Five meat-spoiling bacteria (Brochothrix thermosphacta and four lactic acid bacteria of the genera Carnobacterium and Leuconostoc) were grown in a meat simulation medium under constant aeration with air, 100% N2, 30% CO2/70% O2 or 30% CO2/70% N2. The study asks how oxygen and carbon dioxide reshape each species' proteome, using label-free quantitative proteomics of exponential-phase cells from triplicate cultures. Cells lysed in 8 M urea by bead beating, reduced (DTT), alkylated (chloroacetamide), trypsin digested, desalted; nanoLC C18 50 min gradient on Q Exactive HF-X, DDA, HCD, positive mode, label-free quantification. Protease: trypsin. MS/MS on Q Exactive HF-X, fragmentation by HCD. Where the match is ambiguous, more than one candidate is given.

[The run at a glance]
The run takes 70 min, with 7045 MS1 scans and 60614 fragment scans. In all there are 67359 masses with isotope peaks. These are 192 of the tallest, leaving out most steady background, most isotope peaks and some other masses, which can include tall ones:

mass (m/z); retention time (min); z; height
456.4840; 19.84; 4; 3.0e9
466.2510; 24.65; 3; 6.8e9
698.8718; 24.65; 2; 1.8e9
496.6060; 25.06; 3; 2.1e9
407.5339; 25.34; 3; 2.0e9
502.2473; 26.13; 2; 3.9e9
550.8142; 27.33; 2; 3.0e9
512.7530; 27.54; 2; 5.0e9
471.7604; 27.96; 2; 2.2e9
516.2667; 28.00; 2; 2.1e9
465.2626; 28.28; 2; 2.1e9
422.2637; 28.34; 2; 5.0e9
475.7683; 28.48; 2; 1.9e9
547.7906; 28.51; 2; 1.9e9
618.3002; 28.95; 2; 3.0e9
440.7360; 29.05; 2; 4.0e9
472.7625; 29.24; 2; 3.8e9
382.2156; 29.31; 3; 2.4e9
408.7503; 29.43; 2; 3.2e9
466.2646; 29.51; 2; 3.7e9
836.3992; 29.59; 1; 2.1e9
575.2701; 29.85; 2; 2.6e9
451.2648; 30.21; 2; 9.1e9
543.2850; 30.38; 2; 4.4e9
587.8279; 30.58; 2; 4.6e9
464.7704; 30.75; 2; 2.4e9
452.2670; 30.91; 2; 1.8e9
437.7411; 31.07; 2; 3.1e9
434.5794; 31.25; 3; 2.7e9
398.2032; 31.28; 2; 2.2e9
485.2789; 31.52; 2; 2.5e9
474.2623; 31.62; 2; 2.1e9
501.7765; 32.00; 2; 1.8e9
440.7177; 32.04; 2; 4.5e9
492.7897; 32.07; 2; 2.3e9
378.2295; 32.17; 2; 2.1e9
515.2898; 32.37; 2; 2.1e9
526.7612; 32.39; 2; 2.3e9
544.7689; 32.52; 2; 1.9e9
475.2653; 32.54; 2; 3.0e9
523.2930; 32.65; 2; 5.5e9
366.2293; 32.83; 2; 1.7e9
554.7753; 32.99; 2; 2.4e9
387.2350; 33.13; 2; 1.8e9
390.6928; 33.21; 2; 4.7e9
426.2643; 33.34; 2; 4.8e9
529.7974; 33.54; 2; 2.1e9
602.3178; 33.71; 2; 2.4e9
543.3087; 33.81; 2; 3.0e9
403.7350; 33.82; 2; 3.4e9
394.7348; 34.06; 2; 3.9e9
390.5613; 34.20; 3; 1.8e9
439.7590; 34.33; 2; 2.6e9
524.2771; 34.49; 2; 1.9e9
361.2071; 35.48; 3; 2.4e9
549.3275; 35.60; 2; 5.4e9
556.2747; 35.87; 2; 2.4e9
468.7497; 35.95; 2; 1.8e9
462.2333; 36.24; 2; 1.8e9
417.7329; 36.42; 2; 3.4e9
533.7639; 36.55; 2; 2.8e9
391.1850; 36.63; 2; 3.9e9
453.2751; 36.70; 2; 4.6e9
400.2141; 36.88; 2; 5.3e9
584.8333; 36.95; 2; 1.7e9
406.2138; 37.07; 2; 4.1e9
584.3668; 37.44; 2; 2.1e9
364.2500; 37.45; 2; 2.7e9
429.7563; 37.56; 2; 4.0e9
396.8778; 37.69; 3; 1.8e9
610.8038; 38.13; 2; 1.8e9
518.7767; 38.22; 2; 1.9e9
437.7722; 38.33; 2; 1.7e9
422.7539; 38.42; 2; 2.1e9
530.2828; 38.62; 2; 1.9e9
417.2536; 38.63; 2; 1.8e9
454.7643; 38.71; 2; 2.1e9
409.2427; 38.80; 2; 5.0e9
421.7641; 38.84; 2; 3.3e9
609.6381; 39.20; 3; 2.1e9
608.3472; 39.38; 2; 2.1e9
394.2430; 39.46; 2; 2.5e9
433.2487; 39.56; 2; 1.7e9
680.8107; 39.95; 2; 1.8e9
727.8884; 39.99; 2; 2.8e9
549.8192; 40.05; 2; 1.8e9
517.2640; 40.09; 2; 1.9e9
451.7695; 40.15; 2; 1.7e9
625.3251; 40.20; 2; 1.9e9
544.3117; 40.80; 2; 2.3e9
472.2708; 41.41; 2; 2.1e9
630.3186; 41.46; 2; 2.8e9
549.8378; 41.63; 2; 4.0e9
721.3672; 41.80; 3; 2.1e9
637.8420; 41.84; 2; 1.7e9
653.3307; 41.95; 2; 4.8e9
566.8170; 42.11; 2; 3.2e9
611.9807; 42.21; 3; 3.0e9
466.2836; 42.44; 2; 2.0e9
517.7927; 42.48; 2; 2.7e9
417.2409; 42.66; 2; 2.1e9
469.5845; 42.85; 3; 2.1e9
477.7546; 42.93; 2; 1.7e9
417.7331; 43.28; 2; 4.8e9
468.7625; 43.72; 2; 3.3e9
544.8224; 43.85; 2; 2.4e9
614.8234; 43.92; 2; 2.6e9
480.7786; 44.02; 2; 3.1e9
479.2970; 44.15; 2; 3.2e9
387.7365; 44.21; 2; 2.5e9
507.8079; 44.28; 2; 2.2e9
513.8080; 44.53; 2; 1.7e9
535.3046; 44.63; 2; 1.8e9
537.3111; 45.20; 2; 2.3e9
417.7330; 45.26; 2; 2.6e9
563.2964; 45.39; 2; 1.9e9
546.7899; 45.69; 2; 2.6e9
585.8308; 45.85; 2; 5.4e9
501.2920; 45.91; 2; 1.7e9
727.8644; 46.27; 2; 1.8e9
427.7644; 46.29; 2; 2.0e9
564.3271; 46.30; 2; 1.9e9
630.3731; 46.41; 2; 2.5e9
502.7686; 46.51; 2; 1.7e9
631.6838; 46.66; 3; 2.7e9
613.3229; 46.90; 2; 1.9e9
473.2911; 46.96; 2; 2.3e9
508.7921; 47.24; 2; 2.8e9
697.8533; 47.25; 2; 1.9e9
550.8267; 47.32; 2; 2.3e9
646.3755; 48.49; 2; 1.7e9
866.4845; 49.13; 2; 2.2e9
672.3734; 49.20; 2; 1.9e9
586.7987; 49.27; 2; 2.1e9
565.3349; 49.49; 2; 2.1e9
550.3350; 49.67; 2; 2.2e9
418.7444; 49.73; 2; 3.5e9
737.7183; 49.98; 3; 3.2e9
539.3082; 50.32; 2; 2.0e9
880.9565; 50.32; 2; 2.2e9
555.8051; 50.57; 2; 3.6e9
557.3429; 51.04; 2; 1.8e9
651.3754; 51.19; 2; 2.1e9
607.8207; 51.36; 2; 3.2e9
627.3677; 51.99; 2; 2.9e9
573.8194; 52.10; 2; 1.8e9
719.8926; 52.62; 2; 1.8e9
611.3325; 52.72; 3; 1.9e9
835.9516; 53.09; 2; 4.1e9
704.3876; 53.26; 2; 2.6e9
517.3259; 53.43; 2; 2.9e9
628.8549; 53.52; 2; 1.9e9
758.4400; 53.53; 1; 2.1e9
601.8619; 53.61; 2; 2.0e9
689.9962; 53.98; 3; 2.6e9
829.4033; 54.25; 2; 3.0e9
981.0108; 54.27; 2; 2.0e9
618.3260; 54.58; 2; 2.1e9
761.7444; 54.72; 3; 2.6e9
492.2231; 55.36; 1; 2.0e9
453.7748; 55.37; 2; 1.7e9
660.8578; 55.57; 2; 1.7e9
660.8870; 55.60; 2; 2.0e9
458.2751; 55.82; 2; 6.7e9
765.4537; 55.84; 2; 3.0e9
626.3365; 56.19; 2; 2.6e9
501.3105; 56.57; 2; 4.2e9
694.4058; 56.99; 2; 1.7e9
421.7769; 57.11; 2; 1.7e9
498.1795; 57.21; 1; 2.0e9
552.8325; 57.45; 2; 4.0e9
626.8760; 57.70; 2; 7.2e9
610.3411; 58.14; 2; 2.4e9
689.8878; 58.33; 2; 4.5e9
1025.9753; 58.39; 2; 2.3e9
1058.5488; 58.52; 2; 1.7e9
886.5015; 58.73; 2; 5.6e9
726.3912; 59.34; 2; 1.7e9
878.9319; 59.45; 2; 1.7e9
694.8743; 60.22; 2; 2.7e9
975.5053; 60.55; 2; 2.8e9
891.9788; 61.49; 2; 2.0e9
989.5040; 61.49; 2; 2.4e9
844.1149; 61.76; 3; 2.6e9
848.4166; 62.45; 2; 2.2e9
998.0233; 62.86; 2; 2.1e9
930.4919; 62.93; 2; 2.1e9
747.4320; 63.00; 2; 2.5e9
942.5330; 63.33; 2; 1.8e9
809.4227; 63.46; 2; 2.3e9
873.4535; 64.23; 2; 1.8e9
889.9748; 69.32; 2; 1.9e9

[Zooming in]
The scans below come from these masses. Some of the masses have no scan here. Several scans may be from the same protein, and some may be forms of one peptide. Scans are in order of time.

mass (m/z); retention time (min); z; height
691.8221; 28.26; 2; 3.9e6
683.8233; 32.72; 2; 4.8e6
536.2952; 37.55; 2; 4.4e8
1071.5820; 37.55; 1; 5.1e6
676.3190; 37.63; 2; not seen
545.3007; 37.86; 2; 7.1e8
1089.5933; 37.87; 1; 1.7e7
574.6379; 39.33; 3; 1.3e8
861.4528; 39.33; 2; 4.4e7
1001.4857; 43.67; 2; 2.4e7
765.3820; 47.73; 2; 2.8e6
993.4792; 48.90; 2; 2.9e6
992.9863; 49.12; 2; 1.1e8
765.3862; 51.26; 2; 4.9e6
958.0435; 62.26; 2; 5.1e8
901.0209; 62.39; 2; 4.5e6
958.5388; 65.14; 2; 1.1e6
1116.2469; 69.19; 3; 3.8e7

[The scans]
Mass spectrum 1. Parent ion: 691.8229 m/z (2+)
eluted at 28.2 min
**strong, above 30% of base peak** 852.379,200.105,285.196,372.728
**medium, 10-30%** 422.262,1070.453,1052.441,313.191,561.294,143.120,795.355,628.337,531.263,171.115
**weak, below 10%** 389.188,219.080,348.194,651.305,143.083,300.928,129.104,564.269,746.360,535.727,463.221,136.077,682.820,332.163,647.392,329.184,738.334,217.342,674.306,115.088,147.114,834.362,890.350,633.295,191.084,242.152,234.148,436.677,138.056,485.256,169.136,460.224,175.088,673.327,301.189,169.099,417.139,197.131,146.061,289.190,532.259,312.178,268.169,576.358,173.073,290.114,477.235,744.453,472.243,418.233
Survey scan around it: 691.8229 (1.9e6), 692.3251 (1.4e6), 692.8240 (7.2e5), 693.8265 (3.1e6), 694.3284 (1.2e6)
Marked peaks: y1 +K (147.114) | y2 +S (234.148) | y3 +N (348.194) | y4 +E (477.235) | y5 +S (564.269) | y6 +S (651.305) | y7 +S (738.334) | y8 +G (795.355) | y9 +G (852.379) | y10 +W(diox) (1070.453) | y10++ (535.727) | b2 +AA (143.083) | b3 +G (200.105) | b4 +L (313.191) | b5 +W(diox) (531.263) | y1-H2O (129.104) | y6-H2O (633.295) | y9-H2O (834.362) | y10-H2O (1052.441) | a2 (115.088) | a4 (285.196) | p-H2O++ (682.820) | internal GL-CO (143.120) | internal GL (171.115) | internal AGL (242.152) | internal LW(diox) (332.163) | internal GLW(diox) (389.188) | internal AGLW(diox) (460.224)
Putative peptide: AAGLW(diox)GGSSSENSK
Probability: 90%
Other contenders: none close

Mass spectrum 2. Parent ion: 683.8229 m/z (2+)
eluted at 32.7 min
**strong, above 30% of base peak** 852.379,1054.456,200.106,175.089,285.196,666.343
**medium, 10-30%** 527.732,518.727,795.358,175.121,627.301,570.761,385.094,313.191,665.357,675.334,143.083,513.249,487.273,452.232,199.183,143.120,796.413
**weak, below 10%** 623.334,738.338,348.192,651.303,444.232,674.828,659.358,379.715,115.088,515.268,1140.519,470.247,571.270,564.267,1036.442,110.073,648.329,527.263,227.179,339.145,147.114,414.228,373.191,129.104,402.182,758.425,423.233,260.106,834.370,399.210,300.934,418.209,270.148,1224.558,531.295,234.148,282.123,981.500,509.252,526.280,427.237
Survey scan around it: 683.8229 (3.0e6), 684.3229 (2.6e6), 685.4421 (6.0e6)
Compared with scan 1, the neutral mass is about 16.00 Da lighter. The peaks in common include scan 1's y1, y2, y3, y5, y6, y7, y8 and y9. Moved by the same mass, divided by the ion's charge: scan 1's b5 to 515.268, y10 to 1054.456, y10++ to 527.732.
Marked peaks: y1 +K (147.114) | y2 +S (234.148) | y3 +N (348.192) | y5 +SE (564.267) | y6 +S (651.303) | y7 +S (738.338) | y8 +G (795.358) | y9 +G (852.379) | y10 +W(ox) (1054.456) | y10++ (527.732) | y12 +GL (1224.558) | b2 +AA (143.083) | b3 +G (200.106) | b4 +L (313.191) | b5 +W(ox) (515.268) | y1-H2O (129.104) | y9-H2O (834.370) | y10-H2O (1036.442) | y10-H2O++ (518.727) | a2 (115.088) | a4 (285.196) | a5 (487.273) | internal W(ox)G (260.106) | internal GLW(ox) (373.191) | internal AGLW(ox) (444.232)
Putative peptide: AAGLW(ox)GGSSSENSK
Probability: 90%
Other contenders: none close

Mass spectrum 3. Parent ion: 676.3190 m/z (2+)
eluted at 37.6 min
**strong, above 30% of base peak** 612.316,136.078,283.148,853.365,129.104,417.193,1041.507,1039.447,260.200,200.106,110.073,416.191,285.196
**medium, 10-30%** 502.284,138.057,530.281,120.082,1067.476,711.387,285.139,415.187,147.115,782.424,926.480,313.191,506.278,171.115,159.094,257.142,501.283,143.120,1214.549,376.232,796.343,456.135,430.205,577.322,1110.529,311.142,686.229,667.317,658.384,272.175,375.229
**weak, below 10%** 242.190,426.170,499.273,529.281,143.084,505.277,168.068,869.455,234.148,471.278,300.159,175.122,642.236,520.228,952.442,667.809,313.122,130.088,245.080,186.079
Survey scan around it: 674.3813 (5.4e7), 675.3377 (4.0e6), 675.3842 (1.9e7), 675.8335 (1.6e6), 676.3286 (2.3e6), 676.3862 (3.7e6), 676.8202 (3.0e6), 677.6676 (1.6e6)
Compared with scan 2, this peptide measures about 15.01 Da lighter. Recurring here: that scan's b2, b3, b4, y1 and y2. Moved by the same mass, divided by the ion's charge: that scan's y10 to 1039.447, y10++ to 520.228.
Marked peaks: y1 +K (147.115) | y2 +S (234.148) | y8 (796.343) | y9 +G (853.365) | y10 +W (1039.447) | y10++ (520.228) | b2 +AA (143.084) | b3 +G (200.106) | b4 +L (313.191) | b5 +W (499.273) | y1-H2O (129.104) | y1-NH3 (130.088) | a4 (285.196) | a5 (471.278) | p-H2O++ (667.317) | p-NH3++ (667.809) | imm W (159.094)
Putative peptide: AAGLWGGSSSEN(deam)SK
Probability: 85%
Other contenders: anything else (prob. 15%)

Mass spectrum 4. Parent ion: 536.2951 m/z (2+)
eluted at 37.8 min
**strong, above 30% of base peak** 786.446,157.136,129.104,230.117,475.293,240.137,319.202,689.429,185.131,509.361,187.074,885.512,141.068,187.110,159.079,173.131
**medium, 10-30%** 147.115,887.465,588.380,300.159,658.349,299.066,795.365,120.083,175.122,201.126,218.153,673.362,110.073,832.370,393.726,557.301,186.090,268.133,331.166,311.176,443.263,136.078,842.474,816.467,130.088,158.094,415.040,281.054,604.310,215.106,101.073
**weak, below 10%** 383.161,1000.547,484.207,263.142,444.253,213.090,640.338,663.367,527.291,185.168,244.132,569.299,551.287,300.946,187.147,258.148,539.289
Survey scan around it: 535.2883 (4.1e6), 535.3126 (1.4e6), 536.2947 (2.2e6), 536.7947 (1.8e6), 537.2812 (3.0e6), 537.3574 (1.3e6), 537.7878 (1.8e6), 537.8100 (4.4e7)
Marked peaks: y1 +K (147.115) | y2 +A (218.153) | y3 +T (319.202) | y5 +GV (475.293) | y6 +L (588.380) | y7 +T (689.429) | y8 +D(-h2o) (786.446) | y8++ (393.726) | y9 +V (885.512) | y9++ (443.263) | y10 +D (1000.547) | b2 +AD (187.074) | b4 +VD(-h2o) (383.161) | b5 +T (484.207) | y1-H2O (129.104) | y1-NH3 (130.088) | y2-NH3 (201.126) | b3-H2O (268.133) | a2 (159.079) | a3 (258.148) | p-H2O++ (527.291)
Putative peptide: ADVD(-h2o)TLGVTAK
Probability: 90%
Other contenders: none close

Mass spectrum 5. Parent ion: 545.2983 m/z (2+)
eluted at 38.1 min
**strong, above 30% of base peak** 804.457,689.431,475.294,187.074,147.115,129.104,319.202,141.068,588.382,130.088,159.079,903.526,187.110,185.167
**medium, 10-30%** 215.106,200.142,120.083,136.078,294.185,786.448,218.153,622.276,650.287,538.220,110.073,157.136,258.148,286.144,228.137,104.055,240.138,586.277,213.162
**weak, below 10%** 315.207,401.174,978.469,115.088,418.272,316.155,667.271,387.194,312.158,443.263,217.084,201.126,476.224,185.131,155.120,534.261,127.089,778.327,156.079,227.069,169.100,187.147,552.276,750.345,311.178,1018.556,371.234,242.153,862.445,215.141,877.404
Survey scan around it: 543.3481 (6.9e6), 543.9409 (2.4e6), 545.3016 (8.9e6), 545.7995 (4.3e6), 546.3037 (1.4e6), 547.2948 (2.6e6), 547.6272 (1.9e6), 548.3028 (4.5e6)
Relative to scan 4, the neutral mass is about 18.01 Da heavier. The peaks in common include that scan's b2, y1, y2, y3, y5, y6 and y7. Shifted by that mass: scan 4's b4 to 401.174, y8 to 804.457, y9 to 903.526, y10 to 1018.556.
Marked peaks: y1 +K (147.115) | y2 +A (218.153) | y3 +T (319.202) | y4 +V (418.272) | y5 +G (475.294) | y6 +L (588.382) | y7 +T (689.431) | y8 +D (804.457) | y9 +V (903.526) | y10 +D (1018.556) | b2 +AD (187.074) | b3 +V (286.144) | b4 +D (401.174) | y1-H2O (129.104) | y1-NH3 (130.088) | y2-H2O (200.142) | y2-NH3 (201.126) | y8-H2O (786.448) | y9-H2O++ (443.263) | a2 (159.079) | a3 (258.148) | internal DV-CO (187.110) | internal TL-CO (187.147) | internal DV (215.106) | internal TL (215.141) | internal DT (217.084) | internal VDT (316.155) | internal TLGV (371.234) | internal DTLG (387.194)
Putative peptide: ADVDTLGVTAK
Probability: 99%
Other contenders: none close

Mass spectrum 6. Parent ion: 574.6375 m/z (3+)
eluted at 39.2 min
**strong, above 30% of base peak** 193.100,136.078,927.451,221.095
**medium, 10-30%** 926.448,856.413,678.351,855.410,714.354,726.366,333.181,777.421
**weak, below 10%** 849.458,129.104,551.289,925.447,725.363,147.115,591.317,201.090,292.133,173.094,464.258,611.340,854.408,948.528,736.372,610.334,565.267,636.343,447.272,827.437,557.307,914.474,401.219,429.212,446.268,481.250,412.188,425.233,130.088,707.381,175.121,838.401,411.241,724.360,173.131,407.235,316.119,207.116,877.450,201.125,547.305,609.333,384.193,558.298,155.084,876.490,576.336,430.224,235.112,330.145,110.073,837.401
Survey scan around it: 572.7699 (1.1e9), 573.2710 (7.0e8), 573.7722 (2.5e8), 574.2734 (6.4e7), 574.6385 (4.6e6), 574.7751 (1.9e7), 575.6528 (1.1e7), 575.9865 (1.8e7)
Marked peaks: y1 +K (147.115) | y3 +PY (407.235) | y5 +SG (551.289) | y6 +Y (714.354) | y7 +L (827.437) | y8 +S (914.474) | b4 (464.258) | b6 +TA (636.343) | b7 +A (707.381) | y1-H2O (129.104) | y1-NH3 (130.088) | b9-H2O (877.450) | imm Y (136.078)
Putative peptide: KYATTAATSLYSGPYK
Probability: 99%
Other contenders: none close

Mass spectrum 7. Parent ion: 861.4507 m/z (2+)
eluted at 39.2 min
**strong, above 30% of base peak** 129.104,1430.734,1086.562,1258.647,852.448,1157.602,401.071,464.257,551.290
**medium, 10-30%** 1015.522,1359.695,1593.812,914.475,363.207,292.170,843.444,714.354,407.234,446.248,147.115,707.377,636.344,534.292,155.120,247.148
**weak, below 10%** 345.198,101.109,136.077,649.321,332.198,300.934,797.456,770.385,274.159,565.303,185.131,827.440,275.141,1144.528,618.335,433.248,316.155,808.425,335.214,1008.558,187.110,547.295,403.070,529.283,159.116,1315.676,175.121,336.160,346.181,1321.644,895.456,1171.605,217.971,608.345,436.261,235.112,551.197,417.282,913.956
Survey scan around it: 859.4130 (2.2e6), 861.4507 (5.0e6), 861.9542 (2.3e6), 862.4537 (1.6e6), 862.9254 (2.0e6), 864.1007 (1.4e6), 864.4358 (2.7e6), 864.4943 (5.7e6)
Same neutral mass as scan 6, at another charge and at about the same time. The peaks in common include scan 6's b6, b7, y1, y3, y5, y6, y7 and y8.
Marked peaks: y1 +K (147.115) | y3 +PY (407.234) | y5 +SG (551.290) | y6 +Y (714.354) | y7 +L (827.440) | y8 +S (914.475) | y9 +T (1015.522) | y10 +A (1086.562) | y11 +A (1157.602) | y13 +TT (1359.695) | y14 +A (1430.734) | y15 +Y (1593.812) | b2 +KY (292.170) | b3 +A (363.207) | b4 +T (464.257) | b5 +T (565.303) | b6 +A (636.344) | b7 +A (707.377) | b8 +T (808.425) | b9 +S (895.456) | b10 +L (1008.558) | b11 +Y (1171.605) | b12 +S (1258.647) | b13 +G (1315.676) | y1-H2O (129.104) | b2-H2O (274.159) | b2-NH3 (275.141) | b3-H2O (345.198) | b3-NH3 (346.181) | b4-H2O (446.248) | b5-H2O (547.295) | b6-H2O (618.335) | a1 (101.109) | a3 (335.214) | a4 (436.261) | a6 (608.345) | p-H2O++ (852.448) | internal YA (235.112) | internal YAT (336.160) | imm Y (136.077)
Putative peptide: KYATTAATSLYSGPYK
Probability: 99%
Other contenders: none close

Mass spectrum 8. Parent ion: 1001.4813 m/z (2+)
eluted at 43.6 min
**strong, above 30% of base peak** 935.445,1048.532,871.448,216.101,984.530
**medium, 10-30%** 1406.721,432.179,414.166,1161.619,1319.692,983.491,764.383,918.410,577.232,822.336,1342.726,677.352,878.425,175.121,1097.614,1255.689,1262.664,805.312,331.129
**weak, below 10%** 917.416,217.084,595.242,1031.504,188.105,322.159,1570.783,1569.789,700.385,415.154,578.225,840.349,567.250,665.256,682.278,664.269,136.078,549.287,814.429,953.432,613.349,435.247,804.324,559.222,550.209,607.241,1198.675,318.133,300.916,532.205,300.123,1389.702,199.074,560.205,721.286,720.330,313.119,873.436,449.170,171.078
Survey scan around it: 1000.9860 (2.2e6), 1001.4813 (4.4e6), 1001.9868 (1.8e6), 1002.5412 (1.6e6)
Marked peaks: y1 +R (175.121) | y2 +M(ox) (322.159) | y3 +L (435.247) | y4 +N (549.287) | y6 +GA (677.352) | y7 +S (764.383) | y8 +N (878.425) | y9 +G (935.445) | y10 +I (1048.532) | y11 +I (1161.619) | y12 +T (1262.664) | y13 +G (1319.692) | y14 +S (1406.721) | y15 +Y (1569.789) | b2 +NT (216.101) | b3 +D (331.129) | b4 +T (432.179) | b5 +Y (595.242) | b6 +S (682.278) | b8 +GT (840.349) | b9 +I (953.432) | y6-CH4SO (613.349) | y7-CH4SO (700.385) | y8-CH4SO (814.429) | y9-CH4SO (871.448) | y10-CH4SO (984.530) | y10-NH3 (1031.504) | y11-CH4SO (1097.614) | y12-CH4SO (1198.675) | y13-CH4SO (1255.689) | y14-CH4SO (1342.726) | y14-NH3 (1389.702) | b2-NH3 (199.074) | b3-H2O (313.119) | b4-H2O (414.166) | b4-NH3 (415.154) | b5-H2O (577.232) | b6-H2O (664.269) | b6-NH3 (665.256) | b7-H2O (721.286) | b8-H2O (822.336) | a2 (188.105) | a5 (567.250) | internal TD (217.084) | internal TDT-H2O (300.123) | internal TDT (318.133) | imm Y (136.078) | y15 isotope (1570.783)
Putative peptide: NTDTYSGTIIGNSGANLM(ox)R picked at isotope +1
Probability: 99%
Other contenders: none close

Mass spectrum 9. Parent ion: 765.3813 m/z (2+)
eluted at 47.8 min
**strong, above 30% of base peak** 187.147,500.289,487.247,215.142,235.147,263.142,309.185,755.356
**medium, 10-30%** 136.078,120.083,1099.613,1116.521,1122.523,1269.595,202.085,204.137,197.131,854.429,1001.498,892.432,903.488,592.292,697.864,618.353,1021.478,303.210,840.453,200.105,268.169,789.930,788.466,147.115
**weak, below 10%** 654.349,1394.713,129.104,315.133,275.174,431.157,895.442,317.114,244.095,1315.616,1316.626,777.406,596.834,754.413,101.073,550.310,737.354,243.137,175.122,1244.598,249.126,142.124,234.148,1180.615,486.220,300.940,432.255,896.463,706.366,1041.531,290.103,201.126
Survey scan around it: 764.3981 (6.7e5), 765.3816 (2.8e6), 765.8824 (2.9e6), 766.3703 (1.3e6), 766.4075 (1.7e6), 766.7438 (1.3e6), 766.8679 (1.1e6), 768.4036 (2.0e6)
Marked peaks: y1 +R (175.122) | y4 +SW(ox)Q (592.292) | y5 +Y (755.356) | y6 +V (854.429) | y7 +F (1001.498) | y8 +D (1116.521) | y9 +Q (1244.598) | y10 +A (1315.616) | b2 +LT (215.142) | y3-H2O (487.247) | y5-H2O (737.354) | b2-H2O (197.131) | b3-H2O (268.169) | a2 (187.147) | internal AQD (315.133) | imm Q (101.073) | imm F (120.083) | imm Y (136.078) | y10 isotope (1316.626)
Putative peptide: LTAQDFVYSW(ox)QR
Probability: 70%
Other contenders: anything else (prob. 30%)

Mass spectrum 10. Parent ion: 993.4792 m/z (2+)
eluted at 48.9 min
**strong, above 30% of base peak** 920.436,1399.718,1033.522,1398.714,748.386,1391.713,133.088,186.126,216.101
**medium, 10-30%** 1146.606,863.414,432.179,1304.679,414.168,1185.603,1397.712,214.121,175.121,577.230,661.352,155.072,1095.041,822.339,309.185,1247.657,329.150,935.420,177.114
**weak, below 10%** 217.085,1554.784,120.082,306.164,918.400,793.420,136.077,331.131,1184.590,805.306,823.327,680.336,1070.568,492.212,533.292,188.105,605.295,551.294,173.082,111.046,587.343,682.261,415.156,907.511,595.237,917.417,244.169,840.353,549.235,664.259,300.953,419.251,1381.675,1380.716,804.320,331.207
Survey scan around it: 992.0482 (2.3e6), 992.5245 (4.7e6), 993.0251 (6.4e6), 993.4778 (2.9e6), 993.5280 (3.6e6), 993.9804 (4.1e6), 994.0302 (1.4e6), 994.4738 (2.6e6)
Marked peaks: y1 +R (175.121) | y2 +M (306.164) | y3 +L (419.251) | y4 +N (533.292) | y6 +GA (661.352) | y7 +S (748.386) | y8 +N(deam) (863.414) | y9 +G (920.436) | y10 +I (1033.522) | y11 +I (1146.606) | y12 +T (1247.657) | y13 +G (1304.679) | y14 +S (1391.713) | y15 +Y (1554.784) | b2 +NT (216.101) | b3 +D (331.131) | b4 +T (432.179) | b5 +Y (595.237) | b8 +SGT (840.353) | b4-H2O (414.168) | b4-NH3 (415.156) | b5-H2O (577.230) | b6-H2O (664.259) | b8-H2O (822.339) | b8-NH3 (823.327) | b9-H2O (935.420) | a2 (188.105) | internal TD (217.085) | imm Y (136.077)
Putative peptide: NTDTYSGTIIGN(deam)SGANLMR
Probability: 99%
Other contenders: none close

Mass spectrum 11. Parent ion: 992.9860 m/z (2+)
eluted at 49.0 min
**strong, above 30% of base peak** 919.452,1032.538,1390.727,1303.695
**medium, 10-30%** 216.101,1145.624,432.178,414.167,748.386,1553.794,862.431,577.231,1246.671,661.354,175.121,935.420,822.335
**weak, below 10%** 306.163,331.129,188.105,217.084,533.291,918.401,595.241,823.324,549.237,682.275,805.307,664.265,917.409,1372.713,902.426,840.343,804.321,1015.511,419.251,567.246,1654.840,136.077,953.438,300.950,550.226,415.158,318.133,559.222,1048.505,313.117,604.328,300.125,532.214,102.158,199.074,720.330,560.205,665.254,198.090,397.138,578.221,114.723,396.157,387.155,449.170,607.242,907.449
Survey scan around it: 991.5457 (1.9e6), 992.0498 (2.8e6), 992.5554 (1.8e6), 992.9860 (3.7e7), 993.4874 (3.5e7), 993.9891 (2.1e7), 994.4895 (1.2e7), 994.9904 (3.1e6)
Against scan 10, this peptide measures about 0.99 Da lighter. Shared peaks include scan 10's b5, b8, y1, y2, y3, y4, y6 and y7. Shifted by that mass: that scan's y8 to 862.431, y9 to 919.452, y10 to 1032.538, y11 to 1145.624, y12 to 1246.671.
Marked peaks: y1 +R (175.121) | y2 +M (306.163) | y3 +L (419.251) | y4 +N (533.291) | y5 +A (604.328) | y6 +G (661.354) | y7 +S (748.386) | y8 +N (862.431) | y9 +G (919.452) | y10 +I (1032.538) | y11 +I (1145.624) | y12 +T (1246.671) | y13 +G (1303.695) | y14 +S (1390.727) | y15 +Y (1553.794) | y16 +T (1654.840) | b2 +NT (216.101) | b3 +D (331.129) | b4 +T (432.178) | b5 +Y (595.241) | b6 +S (682.275) | b8 +GT (840.343) | b9 +I (953.438) | y9-NH3 (902.426) | y10-NH3 (1015.511) | y14-H2O (1372.713) | b2-H2O (198.090) | b2-NH3 (199.074) | b3-H2O (313.117) | b4-H2O (414.167) | b5-H2O (577.231) | b5-NH3 (578.221) | b6-H2O (664.265) | b6-NH3 (665.254) | b8-H2O (822.335) | b8-NH3 (823.324) | b9-H2O (935.420) | b10-H2O (1048.505) | a2 (188.105) | a5 (567.246) | internal TD (217.084) | internal TDT-H2O (300.125) | internal TDT (318.133) | imm Y (136.077)
Putative peptide: NTDTYSGTIIGNSGANLMR
Probability: 99%
Other contenders: none close

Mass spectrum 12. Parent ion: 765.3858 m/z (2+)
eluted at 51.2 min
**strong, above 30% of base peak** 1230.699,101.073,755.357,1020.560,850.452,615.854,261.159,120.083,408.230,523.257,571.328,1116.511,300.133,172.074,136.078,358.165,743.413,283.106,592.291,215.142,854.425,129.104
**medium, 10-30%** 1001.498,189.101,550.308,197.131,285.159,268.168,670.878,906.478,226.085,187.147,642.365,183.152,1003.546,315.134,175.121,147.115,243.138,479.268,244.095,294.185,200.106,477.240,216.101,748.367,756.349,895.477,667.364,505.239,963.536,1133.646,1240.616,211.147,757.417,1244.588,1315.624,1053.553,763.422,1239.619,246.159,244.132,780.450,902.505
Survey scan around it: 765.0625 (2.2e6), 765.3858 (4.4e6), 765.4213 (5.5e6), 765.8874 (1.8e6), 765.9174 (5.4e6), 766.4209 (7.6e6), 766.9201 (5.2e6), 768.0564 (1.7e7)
Marked peaks: y1 +R (175.121) | y4 +SW(ox)Q (592.291) | y5 +Y (755.357) | y6 +V (854.425) | y7 +F (1001.498) | y9 +QD (1244.588) | y10 +A (1315.624) | b2 +LT (215.142) | b2-H2O (197.131) | b3-H2O (268.168) | a2 (187.147) | internal AQD (315.134) | imm Q (101.073) | imm F (120.083) | imm Y (136.078)
Putative peptide: LTAQDFVYSW(ox)QR
Probability: 70%
Other contenders: anything else (prob. 30%)

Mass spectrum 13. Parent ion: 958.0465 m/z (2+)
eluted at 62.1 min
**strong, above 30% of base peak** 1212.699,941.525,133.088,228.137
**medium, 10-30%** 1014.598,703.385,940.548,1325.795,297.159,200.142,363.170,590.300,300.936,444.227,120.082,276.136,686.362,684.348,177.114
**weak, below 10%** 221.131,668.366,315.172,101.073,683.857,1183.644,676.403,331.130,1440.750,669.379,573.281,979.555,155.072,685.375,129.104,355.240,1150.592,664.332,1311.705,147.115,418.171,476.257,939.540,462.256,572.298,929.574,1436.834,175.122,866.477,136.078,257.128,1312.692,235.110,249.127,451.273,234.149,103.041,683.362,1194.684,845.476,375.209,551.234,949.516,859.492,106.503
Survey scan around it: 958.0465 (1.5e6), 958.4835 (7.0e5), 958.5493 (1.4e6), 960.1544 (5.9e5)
Marked peaks: y1 +K (147.115) | y2 +S (234.149) | y4 +DI (462.256) | y6 +TL (676.403) | y9 +PIQ (1014.598) | y11 +PT (1212.699) | y12 +L (1325.795) | b2 +NL (228.137) | b3 +S (315.172) | b5 +FQ (590.300) | b6 +L (703.385) | y1-H2O (129.104) | y11-H2O (1194.684) | y13-NH3 (1436.834) | b3-H2O (297.159) | b4-H2O (444.227) | b5-H2O (572.298) | b5-NH3 (573.281) | b6-H2O (685.375) | b6-NH3 (686.362) | a2 (200.142) | p-NH3++ (949.516) | internal SF (235.110) | internal FQ (276.136) | internal SFQ (363.170) | internal LSFQ (476.257) | internal PIQTLD (668.366) | imm Q (101.073) | imm F (120.082)
Putative peptide: NLSFQLPTPIQTLDISK
Probability: 99%
Other contenders: none close

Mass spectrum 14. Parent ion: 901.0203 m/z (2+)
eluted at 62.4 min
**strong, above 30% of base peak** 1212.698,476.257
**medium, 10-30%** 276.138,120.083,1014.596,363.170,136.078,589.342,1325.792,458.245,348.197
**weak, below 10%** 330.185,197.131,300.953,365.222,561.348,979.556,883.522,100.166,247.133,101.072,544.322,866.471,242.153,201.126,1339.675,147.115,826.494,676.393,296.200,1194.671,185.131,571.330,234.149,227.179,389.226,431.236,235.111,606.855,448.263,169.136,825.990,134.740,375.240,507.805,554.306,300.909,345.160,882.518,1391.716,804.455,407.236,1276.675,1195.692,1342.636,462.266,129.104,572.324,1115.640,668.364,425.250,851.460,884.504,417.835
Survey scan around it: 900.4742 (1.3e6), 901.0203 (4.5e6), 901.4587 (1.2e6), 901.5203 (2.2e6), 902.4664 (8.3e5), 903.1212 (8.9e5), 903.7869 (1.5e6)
Relative to scan 13, this peptide measures about 114.05 Da lighter. Recurring here: that scan's y1, y2, y4, y6, y9, y11 and y12. Shifted by that mass: that scan's b3 to 201.126 (b2 here), b5 to 476.257 (b4 here), b6 to 589.342 (b5 here).
Marked peaks: y1 +K (147.115) | y2 +S (234.149) | y4 +DI (462.266) | y6 +TL (676.393) | y7 +Q (804.455) | y9 +PI (1014.596) | y9++ (507.805) | y10 +T (1115.640) | y11 +P (1212.698) | y11++ (606.855) | y12 +L (1325.792) | b2 +LS (201.126) | b3 +F (348.197) | b4 +Q (476.257) | b5 +L (589.342) | b8 +PTP (884.504) | y1-H2O (129.104) | y11-H2O (1194.671) | y11-NH3 (1195.692) | b3-H2O (330.185) | b4-H2O (458.245) | b5-H2O (571.330) | b5-NH3 (572.324) | b9-H2O (979.556) | a4 (448.263) | a5 (561.348) | internal SF (235.111) | internal QL (242.153) | internal FQ (276.138) | internal SFQ-H2O (345.160) | internal SFQ (363.170) | internal FQL (389.226) | imm Q (101.072) | imm F (120.083)
Putative peptide: LSFQLPTPIQTLDISK
Probability: 99%
Other contenders: none close

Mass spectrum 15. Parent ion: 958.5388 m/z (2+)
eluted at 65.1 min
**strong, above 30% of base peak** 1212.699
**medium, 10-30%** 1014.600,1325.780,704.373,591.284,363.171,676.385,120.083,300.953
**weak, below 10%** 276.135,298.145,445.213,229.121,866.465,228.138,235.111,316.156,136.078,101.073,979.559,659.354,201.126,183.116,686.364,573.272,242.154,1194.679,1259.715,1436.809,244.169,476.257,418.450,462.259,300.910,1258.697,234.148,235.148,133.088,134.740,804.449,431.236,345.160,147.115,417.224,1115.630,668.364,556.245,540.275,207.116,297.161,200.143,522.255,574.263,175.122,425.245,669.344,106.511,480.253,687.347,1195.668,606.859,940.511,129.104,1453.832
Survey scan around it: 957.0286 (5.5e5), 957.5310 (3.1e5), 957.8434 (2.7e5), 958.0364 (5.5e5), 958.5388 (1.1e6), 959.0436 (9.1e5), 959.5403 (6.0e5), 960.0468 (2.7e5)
Compared with scan 13, the neutral mass is about 0.98 Da heavier. The peaks in common include scan 13's y1, y2, y4, y9, y11 and y12. Moved by the same mass: scan 13's b2 to 229.121, b3 to 316.156, b5 to 591.284, b6 to 704.373.
Marked peaks: y1 +K (147.115) | y2 +S (234.148) | y4 +DI (462.259) | y6 +TL (676.385) | y7 +Q (804.449) | y9 +PI (1014.600) | y10 +T (1115.630) | y11 +P (1212.699) | y11++ (606.859) | y12 +L (1325.780) | y13 +Q (1453.832) | b2 +N(deam)L (229.121) | b3 +S (316.156) | b5 +FQ (591.284) | b6 +L (704.373) | y1-H2O (129.104) | y6-NH3 (659.354) | y11-H2O (1194.679) | y11-NH3 (1195.668) | y13-NH3 (1436.809) | b3-H2O (298.145) | b4-H2O (445.213) | b5-H2O (573.272) | b5-NH3 (574.263) | b6-H2O (686.364) | b6-NH3 (687.347) | a2 (201.126) | internal SF-CO (207.116) | internal SF (235.111) | internal QL (242.154) | internal FQ (276.135) | internal SFQ-H2O (345.160) | internal SFQ (363.171) | internal LSFQ (476.257) | internal PIQTLD (668.364) | imm Q (101.073) | imm F (120.083)
Putative peptide: N(deam)LSFQLPTPIQTLDISK
Probability: 98%
Other contenders: none close

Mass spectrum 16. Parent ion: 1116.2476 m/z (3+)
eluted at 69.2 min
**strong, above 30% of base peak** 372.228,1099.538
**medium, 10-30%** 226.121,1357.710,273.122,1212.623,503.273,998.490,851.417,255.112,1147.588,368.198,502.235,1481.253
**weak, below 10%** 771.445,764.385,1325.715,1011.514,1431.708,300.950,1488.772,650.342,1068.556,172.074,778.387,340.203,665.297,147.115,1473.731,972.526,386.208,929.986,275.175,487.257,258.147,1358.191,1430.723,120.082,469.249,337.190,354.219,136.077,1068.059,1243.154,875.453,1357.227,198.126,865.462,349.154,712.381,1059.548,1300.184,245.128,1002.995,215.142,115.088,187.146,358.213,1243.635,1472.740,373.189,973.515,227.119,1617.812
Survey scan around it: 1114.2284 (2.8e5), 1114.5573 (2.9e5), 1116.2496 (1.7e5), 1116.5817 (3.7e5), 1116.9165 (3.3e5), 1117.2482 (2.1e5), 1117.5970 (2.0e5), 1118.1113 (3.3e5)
Marked peaks: y1 +K (147.115) | y2 +Q (275.175) | y3 +P (372.228) | y4 +M (503.273) | y5 +F (650.342) | y6 +N (764.385) | y7 +S (851.417) | y8 +F (998.490) | y9 +T (1099.538) | y10 +L (1212.623) | y11 +L (1325.715) | y12 +Y (1488.772) | y13 +E (1617.812) | y20++ (1243.154) | y24++ (1481.253) | b2 +GN (172.074) | b3 +T (273.122) | b4 +I (386.208) | b5 +T (487.257) | b10 (1147.588) | b15++ (865.462) | b16++ +E (929.986) | b17++ +Y (1011.514) | b18++ +L (1068.059) | y2-NH3 (258.147) | y3-H2O (354.219) | y24-NH3++ (1472.740) | b3-H2O (255.112) | b4-H2O (368.198) | b5-H2O (469.249) | b17-NH3++ (1002.995) | b18-NH3++ (1059.548) | a3 (245.128) | a4 (358.213) | internal TI-CO (187.146) | internal PQ-CO (198.126) | internal TI (215.142) | internal PQ (226.121) | internal FSN (349.154) | internal PQF (373.189) | internal PQFE (502.235) | internal PQFEY (665.297) | internal PLPQFE (712.381) | internal PQFEYL (778.387) | imm F (120.082) | imm Y (136.077) | b18++ isotope (1068.556)
Putative peptide: GNTITFDLERPLPQFEYLLTFSNFMPQK
Probability: 99%
Other contenders: none close

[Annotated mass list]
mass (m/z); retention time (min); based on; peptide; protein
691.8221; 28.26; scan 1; AAGLW(diox)GGSSSENSK; Oligopeptide ABC transporter, periplasmic oligopeptide-binding protein OppA (TC 3.A.1.5.1) (A0A9Q3SX55)
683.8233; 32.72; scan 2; AAGLW(ox)GGSSSENSK; Oligopeptide ABC transporter, periplasmic oligopeptide-binding protein OppA (TC 3.A.1.5.1) (A0A9Q3SX55)
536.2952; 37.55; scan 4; ADVD(-h2o)TLGVTAK; Oligopeptide ABC transporter, periplasmic oligopeptide-binding protein OppA (TC 3.A.1.5.1) (A0A9Q3SX55)
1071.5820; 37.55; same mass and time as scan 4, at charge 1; ADVD(-h2o)TLGVTAK; Oligopeptide ABC transporter, periplasmic oligopeptide-binding protein OppA (TC 3.A.1.5.1) (A0A9Q3SX55)
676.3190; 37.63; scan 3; AAGLWGGSSSEN(deam)SK; Oligopeptide ABC transporter, periplasmic oligopeptide-binding protein OppA (TC 3.A.1.5.1) (A0A9Q3SX55)
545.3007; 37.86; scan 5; ADVDTLGVTAK; Oligopeptide ABC transporter, periplasmic oligopeptide-binding protein OppA (TC 3.A.1.5.1) (A0A9Q3SX55)
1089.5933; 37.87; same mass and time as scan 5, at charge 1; ADVDTLGVTAK; Oligopeptide ABC transporter, periplasmic oligopeptide-binding protein OppA (TC 3.A.1.5.1) (A0A9Q3SX55)
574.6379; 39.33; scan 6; KYATTAATSLYSGPYK; Oligopeptide ABC transporter, periplasmic oligopeptide-binding protein OppA (TC 3.A.1.5.1) (A0A9Q3SX55)
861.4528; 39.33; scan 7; KYATTAATSLYSGPYK; Oligopeptide ABC transporter, periplasmic oligopeptide-binding protein OppA (TC 3.A.1.5.1) (A0A9Q3SX55)
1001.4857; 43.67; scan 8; NTDTYSGTIIGNSGANLM(ox)R picked at isotope +1; Oligopeptide ABC transporter, periplasmic oligopeptide-binding protein OppA (TC 3.A.1.5.1) (A0A9Q3SX55)
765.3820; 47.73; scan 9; LTAQDFVYSW(ox)QR (uncertain); Oligopeptide ABC transporter, periplasmic oligopeptide-binding protein OppA (TC 3.A.1.5.1) (A0A9Q3SX55), if the peptide is right
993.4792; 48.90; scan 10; NTDTYSGTIIGN(deam)SGANLMR; Oligopeptide ABC transporter, periplasmic oligopeptide-binding protein OppA (TC 3.A.1.5.1) (A0A9Q3SX55)
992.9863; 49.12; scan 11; NTDTYSGTIIGNSGANLMR; Oligopeptide ABC transporter, periplasmic oligopeptide-binding protein OppA (TC 3.A.1.5.1) (A0A9Q3SX55)
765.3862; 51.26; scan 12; LTAQDFVYSW(ox)QR (uncertain); Oligopeptide ABC transporter, periplasmic oligopeptide-binding protein OppA (TC 3.A.1.5.1) (A0A9Q3SX55), if the peptide is right
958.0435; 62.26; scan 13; NLSFQLPTPIQTLDISK; Oligopeptide ABC transporter, periplasmic oligopeptide-binding protein OppA (TC 3.A.1.5.1) (A0A9Q3SX55)
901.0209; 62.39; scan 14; LSFQLPTPIQTLDISK; Oligopeptide ABC transporter, periplasmic oligopeptide-binding protein OppA (TC 3.A.1.5.1) (A0A9Q3SX55)
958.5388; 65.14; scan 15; N(deam)LSFQLPTPIQTLDISK; Oligopeptide ABC transporter, periplasmic oligopeptide-binding protein OppA (TC 3.A.1.5.1) (A0A9Q3SX55)
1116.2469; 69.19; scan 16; GNTITFDLERPLPQFEYLLTFSNFMPQK; Oligopeptide ABC transporter, periplasmic oligopeptide-binding protein OppA (TC 3.A.1.5.1) (A0A9Q3SX55)

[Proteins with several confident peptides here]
- Scans 1, 2, 3, 4, 5, 6, 7, 8, 10, 11, 13, 14, 15 and 16: 7 peptides of Oligopeptide ABC transporter, periplasmic oligopeptide-binding protein OppA (TC 3.A.1.5.1) (C122C_1639, A0A9Q3SX55). These scans cover residues 23-72, 151-189 and 199-214 of its 545 residues. Scans 9 and 12 may belong here too.